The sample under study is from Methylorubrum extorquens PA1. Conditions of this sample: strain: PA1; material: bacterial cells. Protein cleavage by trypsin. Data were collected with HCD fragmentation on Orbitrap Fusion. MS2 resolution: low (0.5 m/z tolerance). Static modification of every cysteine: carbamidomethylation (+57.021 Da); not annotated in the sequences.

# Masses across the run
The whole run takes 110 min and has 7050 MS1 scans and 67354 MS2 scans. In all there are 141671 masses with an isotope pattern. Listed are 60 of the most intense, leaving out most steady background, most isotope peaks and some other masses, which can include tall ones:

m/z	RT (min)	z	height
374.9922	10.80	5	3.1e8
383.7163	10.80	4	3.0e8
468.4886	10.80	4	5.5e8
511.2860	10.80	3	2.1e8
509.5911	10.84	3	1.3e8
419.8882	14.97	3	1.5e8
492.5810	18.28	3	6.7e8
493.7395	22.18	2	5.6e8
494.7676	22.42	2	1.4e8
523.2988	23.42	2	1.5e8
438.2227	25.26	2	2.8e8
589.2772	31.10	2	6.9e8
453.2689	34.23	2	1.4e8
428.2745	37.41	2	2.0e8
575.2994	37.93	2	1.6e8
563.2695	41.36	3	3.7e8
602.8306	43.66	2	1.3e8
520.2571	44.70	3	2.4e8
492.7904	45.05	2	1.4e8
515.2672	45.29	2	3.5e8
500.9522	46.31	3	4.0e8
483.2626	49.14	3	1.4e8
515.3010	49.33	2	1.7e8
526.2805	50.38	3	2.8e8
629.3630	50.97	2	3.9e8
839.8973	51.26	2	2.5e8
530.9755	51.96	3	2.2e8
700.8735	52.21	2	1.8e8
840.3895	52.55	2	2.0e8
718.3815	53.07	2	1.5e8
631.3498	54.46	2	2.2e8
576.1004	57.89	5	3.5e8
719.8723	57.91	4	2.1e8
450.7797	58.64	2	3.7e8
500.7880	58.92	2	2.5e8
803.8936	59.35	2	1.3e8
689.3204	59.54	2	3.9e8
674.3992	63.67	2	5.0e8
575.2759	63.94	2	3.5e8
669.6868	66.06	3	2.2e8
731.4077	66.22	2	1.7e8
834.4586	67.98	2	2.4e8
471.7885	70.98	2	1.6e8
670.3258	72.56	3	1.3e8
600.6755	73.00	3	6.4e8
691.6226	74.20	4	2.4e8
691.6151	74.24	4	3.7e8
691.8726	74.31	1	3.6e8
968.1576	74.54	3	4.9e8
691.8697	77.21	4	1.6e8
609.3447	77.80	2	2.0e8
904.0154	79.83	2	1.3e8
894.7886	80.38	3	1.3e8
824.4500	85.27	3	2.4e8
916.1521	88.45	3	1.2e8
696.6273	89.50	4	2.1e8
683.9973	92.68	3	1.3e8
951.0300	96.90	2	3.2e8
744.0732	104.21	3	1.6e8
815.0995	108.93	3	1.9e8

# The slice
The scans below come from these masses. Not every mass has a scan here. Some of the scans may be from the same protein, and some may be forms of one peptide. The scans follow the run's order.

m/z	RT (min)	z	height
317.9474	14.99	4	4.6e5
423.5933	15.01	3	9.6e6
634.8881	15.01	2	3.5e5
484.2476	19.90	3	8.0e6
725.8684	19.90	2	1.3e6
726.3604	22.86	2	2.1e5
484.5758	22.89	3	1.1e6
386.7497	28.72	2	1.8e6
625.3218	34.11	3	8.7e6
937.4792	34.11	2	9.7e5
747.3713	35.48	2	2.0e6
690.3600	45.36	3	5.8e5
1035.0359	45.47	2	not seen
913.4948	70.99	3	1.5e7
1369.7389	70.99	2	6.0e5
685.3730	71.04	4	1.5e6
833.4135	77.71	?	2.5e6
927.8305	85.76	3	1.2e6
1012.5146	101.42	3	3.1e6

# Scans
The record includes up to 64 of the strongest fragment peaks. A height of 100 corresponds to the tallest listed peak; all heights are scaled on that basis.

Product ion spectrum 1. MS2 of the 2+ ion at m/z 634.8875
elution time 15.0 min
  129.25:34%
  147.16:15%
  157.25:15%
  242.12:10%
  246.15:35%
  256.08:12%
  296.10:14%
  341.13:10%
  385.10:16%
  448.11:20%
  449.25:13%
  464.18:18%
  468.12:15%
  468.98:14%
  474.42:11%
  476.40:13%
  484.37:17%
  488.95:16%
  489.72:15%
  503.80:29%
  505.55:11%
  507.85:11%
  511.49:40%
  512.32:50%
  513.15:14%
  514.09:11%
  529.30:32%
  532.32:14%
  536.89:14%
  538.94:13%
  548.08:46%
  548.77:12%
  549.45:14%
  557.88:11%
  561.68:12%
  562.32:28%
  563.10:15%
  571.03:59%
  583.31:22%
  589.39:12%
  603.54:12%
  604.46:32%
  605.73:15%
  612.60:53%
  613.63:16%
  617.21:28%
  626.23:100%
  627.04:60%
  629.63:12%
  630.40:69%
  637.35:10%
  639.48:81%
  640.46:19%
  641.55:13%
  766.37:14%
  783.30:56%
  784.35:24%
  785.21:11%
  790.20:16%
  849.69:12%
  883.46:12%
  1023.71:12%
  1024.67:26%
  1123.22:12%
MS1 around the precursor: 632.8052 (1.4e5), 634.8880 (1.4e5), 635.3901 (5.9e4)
Top hit: RIAGLKPGTEVK
How sure: secure, 99%
Source protein: Probable periplasmic serine endoprotease DegP-like (degP, A0A1P8QMN7, Methylorubrum extorquens)
Identified fragments:
- a1+, 129.25
- y1+, 147.16
- a2+, 242.12
- y2+, 246.15
- b3+, 341.13
- y4+, 476.40
- b5+, 511.49
- b10++, 512.32
- prec-H2O++, 626.23
- y6+, 630.40
- b6+, 639.48
- b6+ isotope, 640.46
- b10+, 1023.71

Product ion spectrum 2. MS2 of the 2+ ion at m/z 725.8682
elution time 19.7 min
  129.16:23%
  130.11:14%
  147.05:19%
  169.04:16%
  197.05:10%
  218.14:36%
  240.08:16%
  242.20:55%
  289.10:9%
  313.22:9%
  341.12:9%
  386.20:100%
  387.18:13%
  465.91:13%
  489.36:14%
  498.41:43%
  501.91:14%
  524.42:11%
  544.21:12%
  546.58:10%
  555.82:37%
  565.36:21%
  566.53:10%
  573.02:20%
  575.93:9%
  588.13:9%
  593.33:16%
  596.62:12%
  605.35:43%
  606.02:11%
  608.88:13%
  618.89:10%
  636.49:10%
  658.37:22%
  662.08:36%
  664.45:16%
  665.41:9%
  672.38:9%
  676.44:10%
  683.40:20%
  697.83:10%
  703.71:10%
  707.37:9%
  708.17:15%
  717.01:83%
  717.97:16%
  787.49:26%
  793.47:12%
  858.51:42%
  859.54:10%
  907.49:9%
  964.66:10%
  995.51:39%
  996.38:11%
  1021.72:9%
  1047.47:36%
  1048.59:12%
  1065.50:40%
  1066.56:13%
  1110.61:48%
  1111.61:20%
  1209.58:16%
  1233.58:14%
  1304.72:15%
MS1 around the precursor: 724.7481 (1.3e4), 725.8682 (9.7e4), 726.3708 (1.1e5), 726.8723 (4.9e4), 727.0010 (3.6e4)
Top hit: GALVDHAENGTPAAK
How sure: secure, 99%
Source protein: Probable periplasmic serine endoprotease DegP-like (degP, A0A1P8QMN7, Methylorubrum extorquens)
Identified fragments:
- b2+ or y1-H2O+, 129.16
- y1+, 147.05
- y2+, 218.14
- b3+, 242.20
- y3+, 289.10
- a4+, 313.22
- b4+, 341.12
- y4+, 386.20
- y4+ isotope, 387.18
- y10++, 498.41
- y6+, 544.21
- y11++, 555.82
- a6+, 565.36
- b6+, 593.33
- y12++, 605.35
- y7+, 658.37
- y13++, 662.08
- b7+, 664.45
- b7+ isotope, 665.41
- prec-H2O++, 717.01
- y8+, 787.49
- b8+, 793.47
- y9+, 858.51
- y9+ isotope, 859.54
- b9+, 907.49
- y10+, 995.51
- y10+ isotope, 996.38
- b11-H2O+, 1047.47
- b11-H2O+ isotope, 1048.59
- b11+, 1065.50
- b11+ isotope, 1066.56
- y11+, 1110.61
- y11+ isotope, 1111.61
- y12+, 1209.58
- b13+, 1233.58
- b14+ or y13-H2O+, 1304.72

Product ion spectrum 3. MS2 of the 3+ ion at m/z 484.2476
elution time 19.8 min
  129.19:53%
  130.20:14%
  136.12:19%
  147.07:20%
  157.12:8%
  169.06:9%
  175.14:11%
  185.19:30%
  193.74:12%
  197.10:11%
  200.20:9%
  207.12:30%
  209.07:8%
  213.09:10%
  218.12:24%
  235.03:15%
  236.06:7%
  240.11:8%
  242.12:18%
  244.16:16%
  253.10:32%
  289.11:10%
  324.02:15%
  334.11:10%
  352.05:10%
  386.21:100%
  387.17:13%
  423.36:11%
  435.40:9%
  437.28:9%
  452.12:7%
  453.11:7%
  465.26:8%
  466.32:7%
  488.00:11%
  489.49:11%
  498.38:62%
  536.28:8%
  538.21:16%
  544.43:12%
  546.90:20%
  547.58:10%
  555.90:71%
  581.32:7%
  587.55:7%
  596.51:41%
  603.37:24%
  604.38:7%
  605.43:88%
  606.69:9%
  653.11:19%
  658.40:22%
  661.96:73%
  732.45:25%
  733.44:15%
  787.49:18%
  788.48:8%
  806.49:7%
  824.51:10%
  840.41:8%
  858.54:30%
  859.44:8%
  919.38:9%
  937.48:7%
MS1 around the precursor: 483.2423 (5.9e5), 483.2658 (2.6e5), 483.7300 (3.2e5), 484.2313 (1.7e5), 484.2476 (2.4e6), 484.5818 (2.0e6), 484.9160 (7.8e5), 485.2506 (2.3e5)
Same neutral mass as scan 2, at another charge and at about the same time. The peaks in common include that scan's y6+, y7+, y8+, y9+, y10++, y11++, y12++ and y13++.
Top hit: GALVDHAENGTPAAK
How sure: secure, 99%
Source protein: Probable periplasmic serine endoprotease DegP-like (degP, A0A1P8QMN7, Methylorubrum extorquens)
Identified fragments:
- b2+ or y1-H2O+, 129.19
- y1+, 147.07
- y4++, 193.74
- y2+, 218.12
- b3+, 242.12
- y5++, 244.16
- y3+, 289.11
- y4+, 386.21
- y4+ isotope, 387.17
- y14+++, 465.26
- y10++, 498.38
- y6+, 544.43
- y11-H2O++, 546.90
- y11++, 555.90
- y12++, 605.43
- b14++ or y13-H2O++, 653.11
- y7+, 658.40
- y13++, 661.96
- y8+, 787.49
- y8+ isotope, 788.48
- y9-H2O+, 840.41
- y9+, 858.54
- y9+ isotope, 859.44

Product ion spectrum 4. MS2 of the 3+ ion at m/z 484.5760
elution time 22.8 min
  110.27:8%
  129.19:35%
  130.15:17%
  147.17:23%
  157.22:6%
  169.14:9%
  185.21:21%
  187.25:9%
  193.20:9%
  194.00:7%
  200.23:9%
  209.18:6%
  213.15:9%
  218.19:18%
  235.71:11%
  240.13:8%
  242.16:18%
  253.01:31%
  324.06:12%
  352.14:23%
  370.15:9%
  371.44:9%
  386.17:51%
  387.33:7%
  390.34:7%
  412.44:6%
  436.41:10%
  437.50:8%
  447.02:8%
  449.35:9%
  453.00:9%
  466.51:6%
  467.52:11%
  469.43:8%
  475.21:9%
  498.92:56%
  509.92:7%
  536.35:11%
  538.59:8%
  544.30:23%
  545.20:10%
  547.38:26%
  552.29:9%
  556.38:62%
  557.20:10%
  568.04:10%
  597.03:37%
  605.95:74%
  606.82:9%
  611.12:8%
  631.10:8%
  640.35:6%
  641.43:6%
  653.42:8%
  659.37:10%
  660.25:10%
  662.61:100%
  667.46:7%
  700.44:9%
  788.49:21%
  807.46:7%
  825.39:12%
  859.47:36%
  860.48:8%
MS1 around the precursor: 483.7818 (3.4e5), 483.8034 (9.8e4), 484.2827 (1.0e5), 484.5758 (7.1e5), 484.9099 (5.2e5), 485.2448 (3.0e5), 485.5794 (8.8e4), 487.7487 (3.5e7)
Compared with scan 2, the neutral mass is about 0.98 Da heavier. Shared peaks include scan 2's b3+, y1+, y2+, y4+ and y6+.
Top hit: GALVDHAEN(deam)GTPAAK
How sure: secure, 98%
Source protein: Probable periplasmic serine endoprotease DegP-like (degP, A0A1P8QMN7, Methylorubrum extorquens)
Identified fragments:
- b2+ or y1-H2O+, 129.19
- y1+, 147.17
- y2-H2O+, 200.23
- y2+, 218.19
- b3+, 242.16
- y11+++, 371.44
- y4+, 386.17
- y4+ isotope, 387.33
- y10++, 498.92
- y6+, 544.30
- y6+ isotope, 545.20
- y11++, 556.38
- y12++, 605.95
- y7+, 659.37
- y13++, 662.61
- y8+, 788.49
- y9+, 859.47
- y9+ isotope, 860.48

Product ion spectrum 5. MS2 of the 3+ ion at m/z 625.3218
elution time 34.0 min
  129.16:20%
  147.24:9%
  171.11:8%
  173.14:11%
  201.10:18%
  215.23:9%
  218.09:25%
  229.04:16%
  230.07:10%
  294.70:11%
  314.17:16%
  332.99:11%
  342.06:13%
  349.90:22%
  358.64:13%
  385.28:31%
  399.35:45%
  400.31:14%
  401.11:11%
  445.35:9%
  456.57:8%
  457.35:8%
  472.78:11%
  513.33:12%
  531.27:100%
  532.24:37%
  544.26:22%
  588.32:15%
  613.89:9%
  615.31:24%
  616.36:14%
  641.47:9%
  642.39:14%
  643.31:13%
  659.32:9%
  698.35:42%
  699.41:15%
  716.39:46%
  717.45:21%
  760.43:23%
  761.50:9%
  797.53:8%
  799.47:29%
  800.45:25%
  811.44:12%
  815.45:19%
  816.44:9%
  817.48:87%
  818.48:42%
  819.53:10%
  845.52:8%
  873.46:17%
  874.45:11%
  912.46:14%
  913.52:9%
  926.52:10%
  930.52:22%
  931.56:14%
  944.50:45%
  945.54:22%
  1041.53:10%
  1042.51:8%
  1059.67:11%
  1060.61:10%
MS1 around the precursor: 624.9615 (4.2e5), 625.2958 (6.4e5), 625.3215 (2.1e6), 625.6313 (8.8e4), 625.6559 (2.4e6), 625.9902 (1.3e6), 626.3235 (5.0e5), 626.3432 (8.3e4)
Top hit: GGKSDVATVELGTQPTDAK
How sure: secure, 99%
Source protein: Probable periplasmic serine endoprotease DegP-like (degP, A0A1P8QMN7, Methylorubrum extorquens)
Identified fragments:
- y1-H2O+, 129.16
- y1+, 147.24
- y2-NH3+, 201.10
- a3+, 215.23
- y2+, 218.09
- b9-H2O++, 399.35
- b5+, 445.35
- b10++, 472.78
- y5-H2O+, 513.33
- y5+, 531.27
- y5+ isotope, 532.24
- b6+, 544.26
- b7+, 615.31
- y6+, 659.32
- b8-H2O+, 698.35
- b8-H2O+ isotope, 699.41
- b8+, 716.39
- b8+ isotope, 717.45
- y7+, 760.43
- y7+ isotope, 761.50
- b9+, 815.45
- y8+, 817.48
- y8+ isotope, 818.48
- b10-H2O+, 926.52
- y9+, 930.52
- y9+ isotope, 931.56
- b10+, 944.50
- b10+ isotope, 945.54
- y10+, 1059.67

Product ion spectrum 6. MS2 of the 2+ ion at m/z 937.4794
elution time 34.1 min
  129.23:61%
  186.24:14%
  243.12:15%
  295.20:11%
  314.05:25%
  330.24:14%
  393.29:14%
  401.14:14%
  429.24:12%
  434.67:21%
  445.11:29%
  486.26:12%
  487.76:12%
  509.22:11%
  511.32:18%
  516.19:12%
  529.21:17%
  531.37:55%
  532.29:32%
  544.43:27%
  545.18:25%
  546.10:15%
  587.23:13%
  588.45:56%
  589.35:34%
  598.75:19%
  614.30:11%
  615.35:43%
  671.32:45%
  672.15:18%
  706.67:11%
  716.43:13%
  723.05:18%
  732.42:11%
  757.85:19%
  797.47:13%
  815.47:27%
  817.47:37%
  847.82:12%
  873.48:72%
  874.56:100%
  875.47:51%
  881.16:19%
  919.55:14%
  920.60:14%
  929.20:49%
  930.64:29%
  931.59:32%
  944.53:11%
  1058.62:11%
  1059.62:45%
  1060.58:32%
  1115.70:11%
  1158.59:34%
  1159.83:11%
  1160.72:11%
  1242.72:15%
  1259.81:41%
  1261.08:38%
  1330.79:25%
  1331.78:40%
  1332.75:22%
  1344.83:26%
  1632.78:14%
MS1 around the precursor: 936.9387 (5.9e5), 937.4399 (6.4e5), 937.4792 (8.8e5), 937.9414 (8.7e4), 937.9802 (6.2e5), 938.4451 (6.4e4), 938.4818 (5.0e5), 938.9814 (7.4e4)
Same neutral mass as scan 5, in a different charge state and at about the same time. The peaks in common include scan 5's b7+, b8+, b9+, b10+, y5+, y8+, y9+ and y10+.
Top hit: GGKSDVATVELGTQPTDAK
How sure: secure, 98%
Source protein: Probable periplasmic serine endoprotease DegP-like (degP, A0A1P8QMN7, Methylorubrum extorquens)
Identified fragments:
- y1-H2O+, 129.23
- b3+, 243.12
- b4+, 330.24
- b5+, 445.11
- a6+, 516.19
- y5+, 531.37
- b6+, 544.43
- b7+, 615.35
- y14-H2O++, 706.67
- b8+, 716.43
- b9-H2O+, 797.47
- b9+, 815.47
- y8+, 817.47
- y9+, 930.64
- b10+, 944.53
- y10+, 1059.62
- y10+ isotope, 1060.58
- y11+, 1158.59
- y12-NH3+, 1242.72
- y12+, 1259.81
- y13+, 1330.79

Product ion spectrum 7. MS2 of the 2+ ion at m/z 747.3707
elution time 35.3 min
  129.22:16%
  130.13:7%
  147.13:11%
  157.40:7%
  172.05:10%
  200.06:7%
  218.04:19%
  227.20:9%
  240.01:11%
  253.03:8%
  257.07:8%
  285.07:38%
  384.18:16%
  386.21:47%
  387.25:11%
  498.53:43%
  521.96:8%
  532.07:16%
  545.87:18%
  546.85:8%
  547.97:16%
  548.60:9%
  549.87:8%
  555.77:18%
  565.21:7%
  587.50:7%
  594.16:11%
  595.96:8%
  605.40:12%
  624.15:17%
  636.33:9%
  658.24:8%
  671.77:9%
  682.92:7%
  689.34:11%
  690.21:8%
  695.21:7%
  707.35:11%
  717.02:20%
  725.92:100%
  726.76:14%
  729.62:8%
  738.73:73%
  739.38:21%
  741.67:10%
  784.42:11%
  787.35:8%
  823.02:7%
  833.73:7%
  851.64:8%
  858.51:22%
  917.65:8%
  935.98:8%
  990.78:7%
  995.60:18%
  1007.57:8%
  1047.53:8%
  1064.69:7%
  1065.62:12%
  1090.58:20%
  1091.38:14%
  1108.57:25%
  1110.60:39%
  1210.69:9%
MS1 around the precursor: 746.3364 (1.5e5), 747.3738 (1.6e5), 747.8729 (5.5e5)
Against scan 2, this peptide measures about 43.01 Da heavier. The peaks in common include scan 2's y7+, y8+, y9+, y10+, y10++, y11+, y11++ and y12++. Moved by the same mass: scan 2's b3+ to 285.07, b4+ to 384.18, b6+ to 636.33, b7+ to 707.35, b11+ to 1108.57.
Top hit: (carb)-GALVDHAENGTPAAK
How sure: favoured, 75%
Source protein: Probable periplasmic serine endoprotease DegP-like (degP, A0A1P8QMN7, Methylorubrum extorquens), if the peptide is right
Identified fragments:
- y1-H2O+, 129.22
- y1+, 147.13
- b2+, 172.05
- y2-H2O+, 200.06
- y2+, 218.04
- a3+, 257.07
- b3+, 285.07
- b4+, 384.18
- y4+, 386.21
- y4+ isotope, 387.25
- y10++, 498.53
- y11++, 555.77
- y12++, 605.40
- b6+, 636.33
- y7+, 658.24
- b7-H2O+, 689.34
- b7+, 707.35
- prec-H2O++, 738.73
- y8+, 787.35
- y9+, 858.51
- y10+, 995.60
- b10+, 1007.57
- b11-H2O+, 1090.58
- b11-H2O+ isotope, 1091.38
- b11+, 1108.57
- y11+, 1110.60

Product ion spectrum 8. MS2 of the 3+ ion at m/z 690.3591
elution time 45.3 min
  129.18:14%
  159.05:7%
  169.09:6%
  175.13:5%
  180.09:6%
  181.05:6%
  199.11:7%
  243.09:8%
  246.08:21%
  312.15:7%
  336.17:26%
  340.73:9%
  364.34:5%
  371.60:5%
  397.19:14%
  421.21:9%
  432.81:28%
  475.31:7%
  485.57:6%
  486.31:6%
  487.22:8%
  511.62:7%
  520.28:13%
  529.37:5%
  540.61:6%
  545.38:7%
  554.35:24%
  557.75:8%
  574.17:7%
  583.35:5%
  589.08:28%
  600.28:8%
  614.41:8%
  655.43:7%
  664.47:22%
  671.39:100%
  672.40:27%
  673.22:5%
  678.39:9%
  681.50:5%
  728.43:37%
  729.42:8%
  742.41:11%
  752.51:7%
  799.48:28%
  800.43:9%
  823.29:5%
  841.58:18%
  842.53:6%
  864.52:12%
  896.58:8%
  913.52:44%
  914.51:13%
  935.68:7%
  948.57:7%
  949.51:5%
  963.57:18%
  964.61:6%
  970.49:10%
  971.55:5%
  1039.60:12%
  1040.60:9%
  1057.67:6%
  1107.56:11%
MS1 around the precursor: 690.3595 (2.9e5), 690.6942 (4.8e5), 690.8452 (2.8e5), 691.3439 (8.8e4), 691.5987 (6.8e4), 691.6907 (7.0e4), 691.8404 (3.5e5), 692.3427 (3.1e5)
Top hit: AGLKSGDVIESVNGAPVNDAR
How sure: secure, 99%
Source protein: Probable periplasmic serine endoprotease DegP-like (degP, A0A1P8QMN7, Methylorubrum extorquens)
Identified fragments:
- b2+, 129.18
- y1+, 175.13
- y2+, 246.08
- y6++, 336.17
- b9++, 421.21
- y4+, 475.31
- b11-H2O++, 520.28
- b11++, 529.37
- b14-H2O++, 655.43
- b14++, 664.47
- y6+, 671.39
- y6+ isotope, 672.40
- b8+, 728.43
- b8+ isotope, 729.42
- y7+, 742.41
- y8+, 799.48
- y8+ isotope, 800.43
- b9+ or y17-H2O++, 841.58
- y9+, 913.52
- b10+, 970.49
- b10+ isotope, 971.55
- b11-H2O+, 1039.60
- b11-H2O+ isotope, 1040.60
- b11+, 1057.67

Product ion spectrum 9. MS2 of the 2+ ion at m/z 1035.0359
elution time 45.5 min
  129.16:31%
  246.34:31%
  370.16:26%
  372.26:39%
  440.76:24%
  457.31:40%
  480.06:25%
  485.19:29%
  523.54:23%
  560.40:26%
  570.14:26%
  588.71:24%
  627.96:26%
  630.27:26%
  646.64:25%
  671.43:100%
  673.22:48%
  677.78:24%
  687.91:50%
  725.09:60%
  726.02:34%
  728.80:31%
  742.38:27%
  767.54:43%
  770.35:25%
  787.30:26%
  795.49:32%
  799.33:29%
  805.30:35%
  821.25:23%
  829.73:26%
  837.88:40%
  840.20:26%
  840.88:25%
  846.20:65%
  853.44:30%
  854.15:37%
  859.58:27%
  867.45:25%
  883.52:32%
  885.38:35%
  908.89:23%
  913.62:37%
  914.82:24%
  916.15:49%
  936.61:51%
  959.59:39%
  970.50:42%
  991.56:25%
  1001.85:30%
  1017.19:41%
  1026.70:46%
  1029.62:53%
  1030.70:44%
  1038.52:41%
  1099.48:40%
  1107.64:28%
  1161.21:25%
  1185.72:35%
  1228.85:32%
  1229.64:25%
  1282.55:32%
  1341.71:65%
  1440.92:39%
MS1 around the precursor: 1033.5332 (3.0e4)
The same neutral mass as scan 8, in a different charge state and at about the same time. The peaks in common include scan 8's b2+, b10+, y2+, y6+, y7+, y8+ and y9+.
Top hit: AGLKSGDVIESVNGAPVNDAR
How sure: secure, 99%
Source protein: Probable periplasmic serine endoprotease DegP-like (degP, A0A1P8QMN7, Methylorubrum extorquens)
Identified fragments:
- b2+, 129.16
- y2+, 246.34
- b4+, 370.16
- b5+, 457.31
- y6+, 671.43
- y7+, 742.38
- y8+, 799.33
- y9+, 913.62
- y9+ isotope, 914.82
- b10+, 970.50
- y11+, 1099.48
- y13+, 1341.71
- y14+, 1440.92

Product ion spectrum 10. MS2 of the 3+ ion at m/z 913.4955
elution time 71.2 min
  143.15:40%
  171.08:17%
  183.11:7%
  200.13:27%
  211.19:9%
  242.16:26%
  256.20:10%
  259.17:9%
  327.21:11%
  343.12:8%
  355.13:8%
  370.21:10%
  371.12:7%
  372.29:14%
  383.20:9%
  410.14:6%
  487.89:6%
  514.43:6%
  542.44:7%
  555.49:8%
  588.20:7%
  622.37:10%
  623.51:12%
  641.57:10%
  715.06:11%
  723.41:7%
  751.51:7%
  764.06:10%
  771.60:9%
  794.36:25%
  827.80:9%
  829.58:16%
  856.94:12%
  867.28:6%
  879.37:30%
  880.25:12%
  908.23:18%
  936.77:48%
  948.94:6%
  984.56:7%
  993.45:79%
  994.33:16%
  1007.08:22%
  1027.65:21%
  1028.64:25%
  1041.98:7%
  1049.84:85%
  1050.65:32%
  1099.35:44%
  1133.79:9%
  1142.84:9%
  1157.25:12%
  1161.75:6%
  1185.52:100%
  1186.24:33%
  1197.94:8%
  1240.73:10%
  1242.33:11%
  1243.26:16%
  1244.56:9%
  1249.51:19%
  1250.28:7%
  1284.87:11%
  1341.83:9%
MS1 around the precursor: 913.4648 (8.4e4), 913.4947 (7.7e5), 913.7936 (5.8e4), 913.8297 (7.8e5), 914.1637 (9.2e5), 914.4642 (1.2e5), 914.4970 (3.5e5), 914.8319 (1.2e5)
Top hit: GIAQGDVILDVAGTSVSKPSEVQAQIR
How sure: secure, 99%
Source protein: Probable periplasmic serine endoprotease DegP-like (degP, A0A1P8QMN7, Methylorubrum extorquens)
Identified fragments:
- a2+, 143.15
- b2+, 171.08
- b3+, 242.16
- b4+, 370.21
- b5-NH3+, 410.14
- b6+, 542.44
- b7+, 641.57
- y13++, 715.06
- y22+++, 771.60
- y15++, 794.36
- y16++, 829.58
- b18++ or y25+++, 856.94
- b9+, 867.28
- y17++, 879.37
- y18++, 936.77
- b20++, 948.94
- y19++, 993.45
- y9+, 1027.65
- y20++, 1049.84
- y21++, 1099.35
- y23++, 1185.52
- y24++, 1249.51
- y25++, 1284.87
- y12+, 1341.83

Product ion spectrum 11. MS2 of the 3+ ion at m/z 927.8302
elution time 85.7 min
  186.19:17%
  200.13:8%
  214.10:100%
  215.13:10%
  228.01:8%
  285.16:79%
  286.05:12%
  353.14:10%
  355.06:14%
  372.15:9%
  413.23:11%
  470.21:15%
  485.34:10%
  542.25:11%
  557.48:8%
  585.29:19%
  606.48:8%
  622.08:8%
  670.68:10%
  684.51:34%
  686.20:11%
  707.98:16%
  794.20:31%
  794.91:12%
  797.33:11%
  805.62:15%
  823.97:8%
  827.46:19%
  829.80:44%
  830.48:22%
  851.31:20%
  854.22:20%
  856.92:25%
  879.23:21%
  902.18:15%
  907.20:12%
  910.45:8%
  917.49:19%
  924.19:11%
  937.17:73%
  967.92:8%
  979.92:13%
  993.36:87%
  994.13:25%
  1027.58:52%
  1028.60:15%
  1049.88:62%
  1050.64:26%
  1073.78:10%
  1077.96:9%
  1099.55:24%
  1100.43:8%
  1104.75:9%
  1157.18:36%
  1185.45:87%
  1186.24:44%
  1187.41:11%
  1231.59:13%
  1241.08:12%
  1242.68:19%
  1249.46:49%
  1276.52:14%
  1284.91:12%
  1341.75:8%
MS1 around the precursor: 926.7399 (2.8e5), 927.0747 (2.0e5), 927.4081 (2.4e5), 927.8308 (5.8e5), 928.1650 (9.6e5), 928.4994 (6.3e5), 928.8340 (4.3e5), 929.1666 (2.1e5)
Compared with scan 10, this peptide measures about 43.00 Da heavier. Shared peaks include that scan's y16++, y17++, y19++, y20++, y21++, y23++, y24++ and y25++. Moved by the same mass: that scan's b2+ to 214.10, b3+ to 285.16, b4+ to 413.23, b6+ to 585.29, b7+ to 684.51.
Top hit: (carb)-GIAQGDVILDVAGTSVSKPSEVQAQIR
How sure: probable, 90%
Source protein: Probable periplasmic serine endoprotease DegP-like (degP, A0A1P8QMN7, Methylorubrum extorquens)
Identified fragments:
- a2+, 186.19
- b2+, 214.10
- b3+, 285.16
- b4+, 413.23
- b5+, 470.21
- b6+, 585.29
- y11++, 622.08
- b7+, 684.51
- y15++, 794.20
- b8+, 797.33
- y16++, 829.80
- y25+++, 856.92
- y17++, 879.23
- b9+, 910.45
- b19-H2O++, 917.49
- y19++, 993.36
- y9+, 1027.58
- y9+ isotope, 1028.60
- y20++, 1049.88
- y21++, 1099.55
- y23++, 1185.45
- y11+, 1242.68
- y24++, 1249.46
- y25++, 1284.91
- y12+, 1341.75

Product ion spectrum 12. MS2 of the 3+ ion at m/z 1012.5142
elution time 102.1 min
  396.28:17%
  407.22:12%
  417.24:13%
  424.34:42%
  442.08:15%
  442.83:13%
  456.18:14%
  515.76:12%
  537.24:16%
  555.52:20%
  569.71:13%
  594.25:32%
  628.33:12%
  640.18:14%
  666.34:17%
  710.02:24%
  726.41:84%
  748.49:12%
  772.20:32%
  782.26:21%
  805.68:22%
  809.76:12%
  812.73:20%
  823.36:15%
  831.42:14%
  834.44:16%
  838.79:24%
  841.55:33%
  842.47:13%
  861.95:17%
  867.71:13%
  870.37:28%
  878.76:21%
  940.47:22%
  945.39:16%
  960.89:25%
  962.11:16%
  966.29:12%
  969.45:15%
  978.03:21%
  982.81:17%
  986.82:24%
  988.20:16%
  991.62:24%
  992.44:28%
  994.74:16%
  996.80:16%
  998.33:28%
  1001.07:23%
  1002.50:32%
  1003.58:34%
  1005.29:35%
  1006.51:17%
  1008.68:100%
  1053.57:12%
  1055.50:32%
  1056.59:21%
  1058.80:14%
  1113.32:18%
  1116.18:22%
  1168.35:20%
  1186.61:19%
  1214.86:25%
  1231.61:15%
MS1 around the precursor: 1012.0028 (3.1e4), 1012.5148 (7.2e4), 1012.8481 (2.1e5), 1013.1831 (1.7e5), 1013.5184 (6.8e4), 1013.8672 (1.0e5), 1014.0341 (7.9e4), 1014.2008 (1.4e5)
Top hit: LGLSLAPASEIGLGDEGVAVMDVDPDGPAAAK
How sure: uncertain, 45%
Runners-up: LGLSLAPASELGLGDEGVAVMDVDPDGPAAAK (uncertain, 45%)
Source protein: Probable periplasmic serine endoprotease DegP-like (degP, A0A1P8QMN7, Methylorubrum extorquens)
Identified fragments (best match):
- b6+ or b12++, 555.52
- y12++, 594.25
- y8+, 726.41
- y9-H2O+, 823.36
- y9+, 841.55
- y9+ isotope, 842.47
- y10+, 940.47
- y21++, 992.44
- y11+, 1055.50
- y11+ isotope, 1056.59
- y12+, 1186.61

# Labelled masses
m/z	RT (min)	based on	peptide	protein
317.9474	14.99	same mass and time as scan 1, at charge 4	RIAGLKPGTEVK	degP
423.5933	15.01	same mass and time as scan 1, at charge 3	RIAGLKPGTEVK	degP
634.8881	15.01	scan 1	RIAGLKPGTEVK	degP
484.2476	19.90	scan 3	GALVDHAENGTPAAK	degP
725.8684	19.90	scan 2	GALVDHAENGTPAAK	degP
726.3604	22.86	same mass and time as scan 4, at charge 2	GALVDHAEN(deam)GTPAAK	degP
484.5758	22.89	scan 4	GALVDHAEN(deam)GTPAAK	degP
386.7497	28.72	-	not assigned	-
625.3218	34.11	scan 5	GGKSDVATVELGTQPTDAK	degP
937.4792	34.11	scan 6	GGKSDVATVELGTQPTDAK	degP
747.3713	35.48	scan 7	(carb)-GALVDHAENGTPAAK (uncertain)	degP, if the peptide is right
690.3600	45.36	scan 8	AGLKSGDVIESVNGAPVNDAR	degP
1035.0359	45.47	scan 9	AGLKSGDVIESVNGAPVNDAR	degP
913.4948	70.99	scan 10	GIAQGDVILDVAGTSVSKPSEVQAQIR	degP
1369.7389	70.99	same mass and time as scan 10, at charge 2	GIAQGDVILDVAGTSVSKPSEVQAQIR	degP
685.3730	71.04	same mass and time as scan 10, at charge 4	GIAQGDVILDVAGTSVSKPSEVQAQIR	degP
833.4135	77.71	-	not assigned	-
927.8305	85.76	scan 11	(carb)-GIAQGDVILDVAGTSVSKPSEVQAQIR	degP
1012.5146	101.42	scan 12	LGLSLAPASEIGLGDEGVAVMDVDPDGPAAAK (I or L uncertain)	degP

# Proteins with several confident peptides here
- Scans 1, 2, 3, 4, 5, 6, 8, 9, 10, 11 and 12: 6 peptides of Probable periplasmic serine endoprotease DegP-like (degP, A0A1P8QMN7, Methylorubrum extorquens). These scans cover residues 322-357, 362-373, 379-397 and 412-470 of its 503 residues. Scan 7 may belong here too.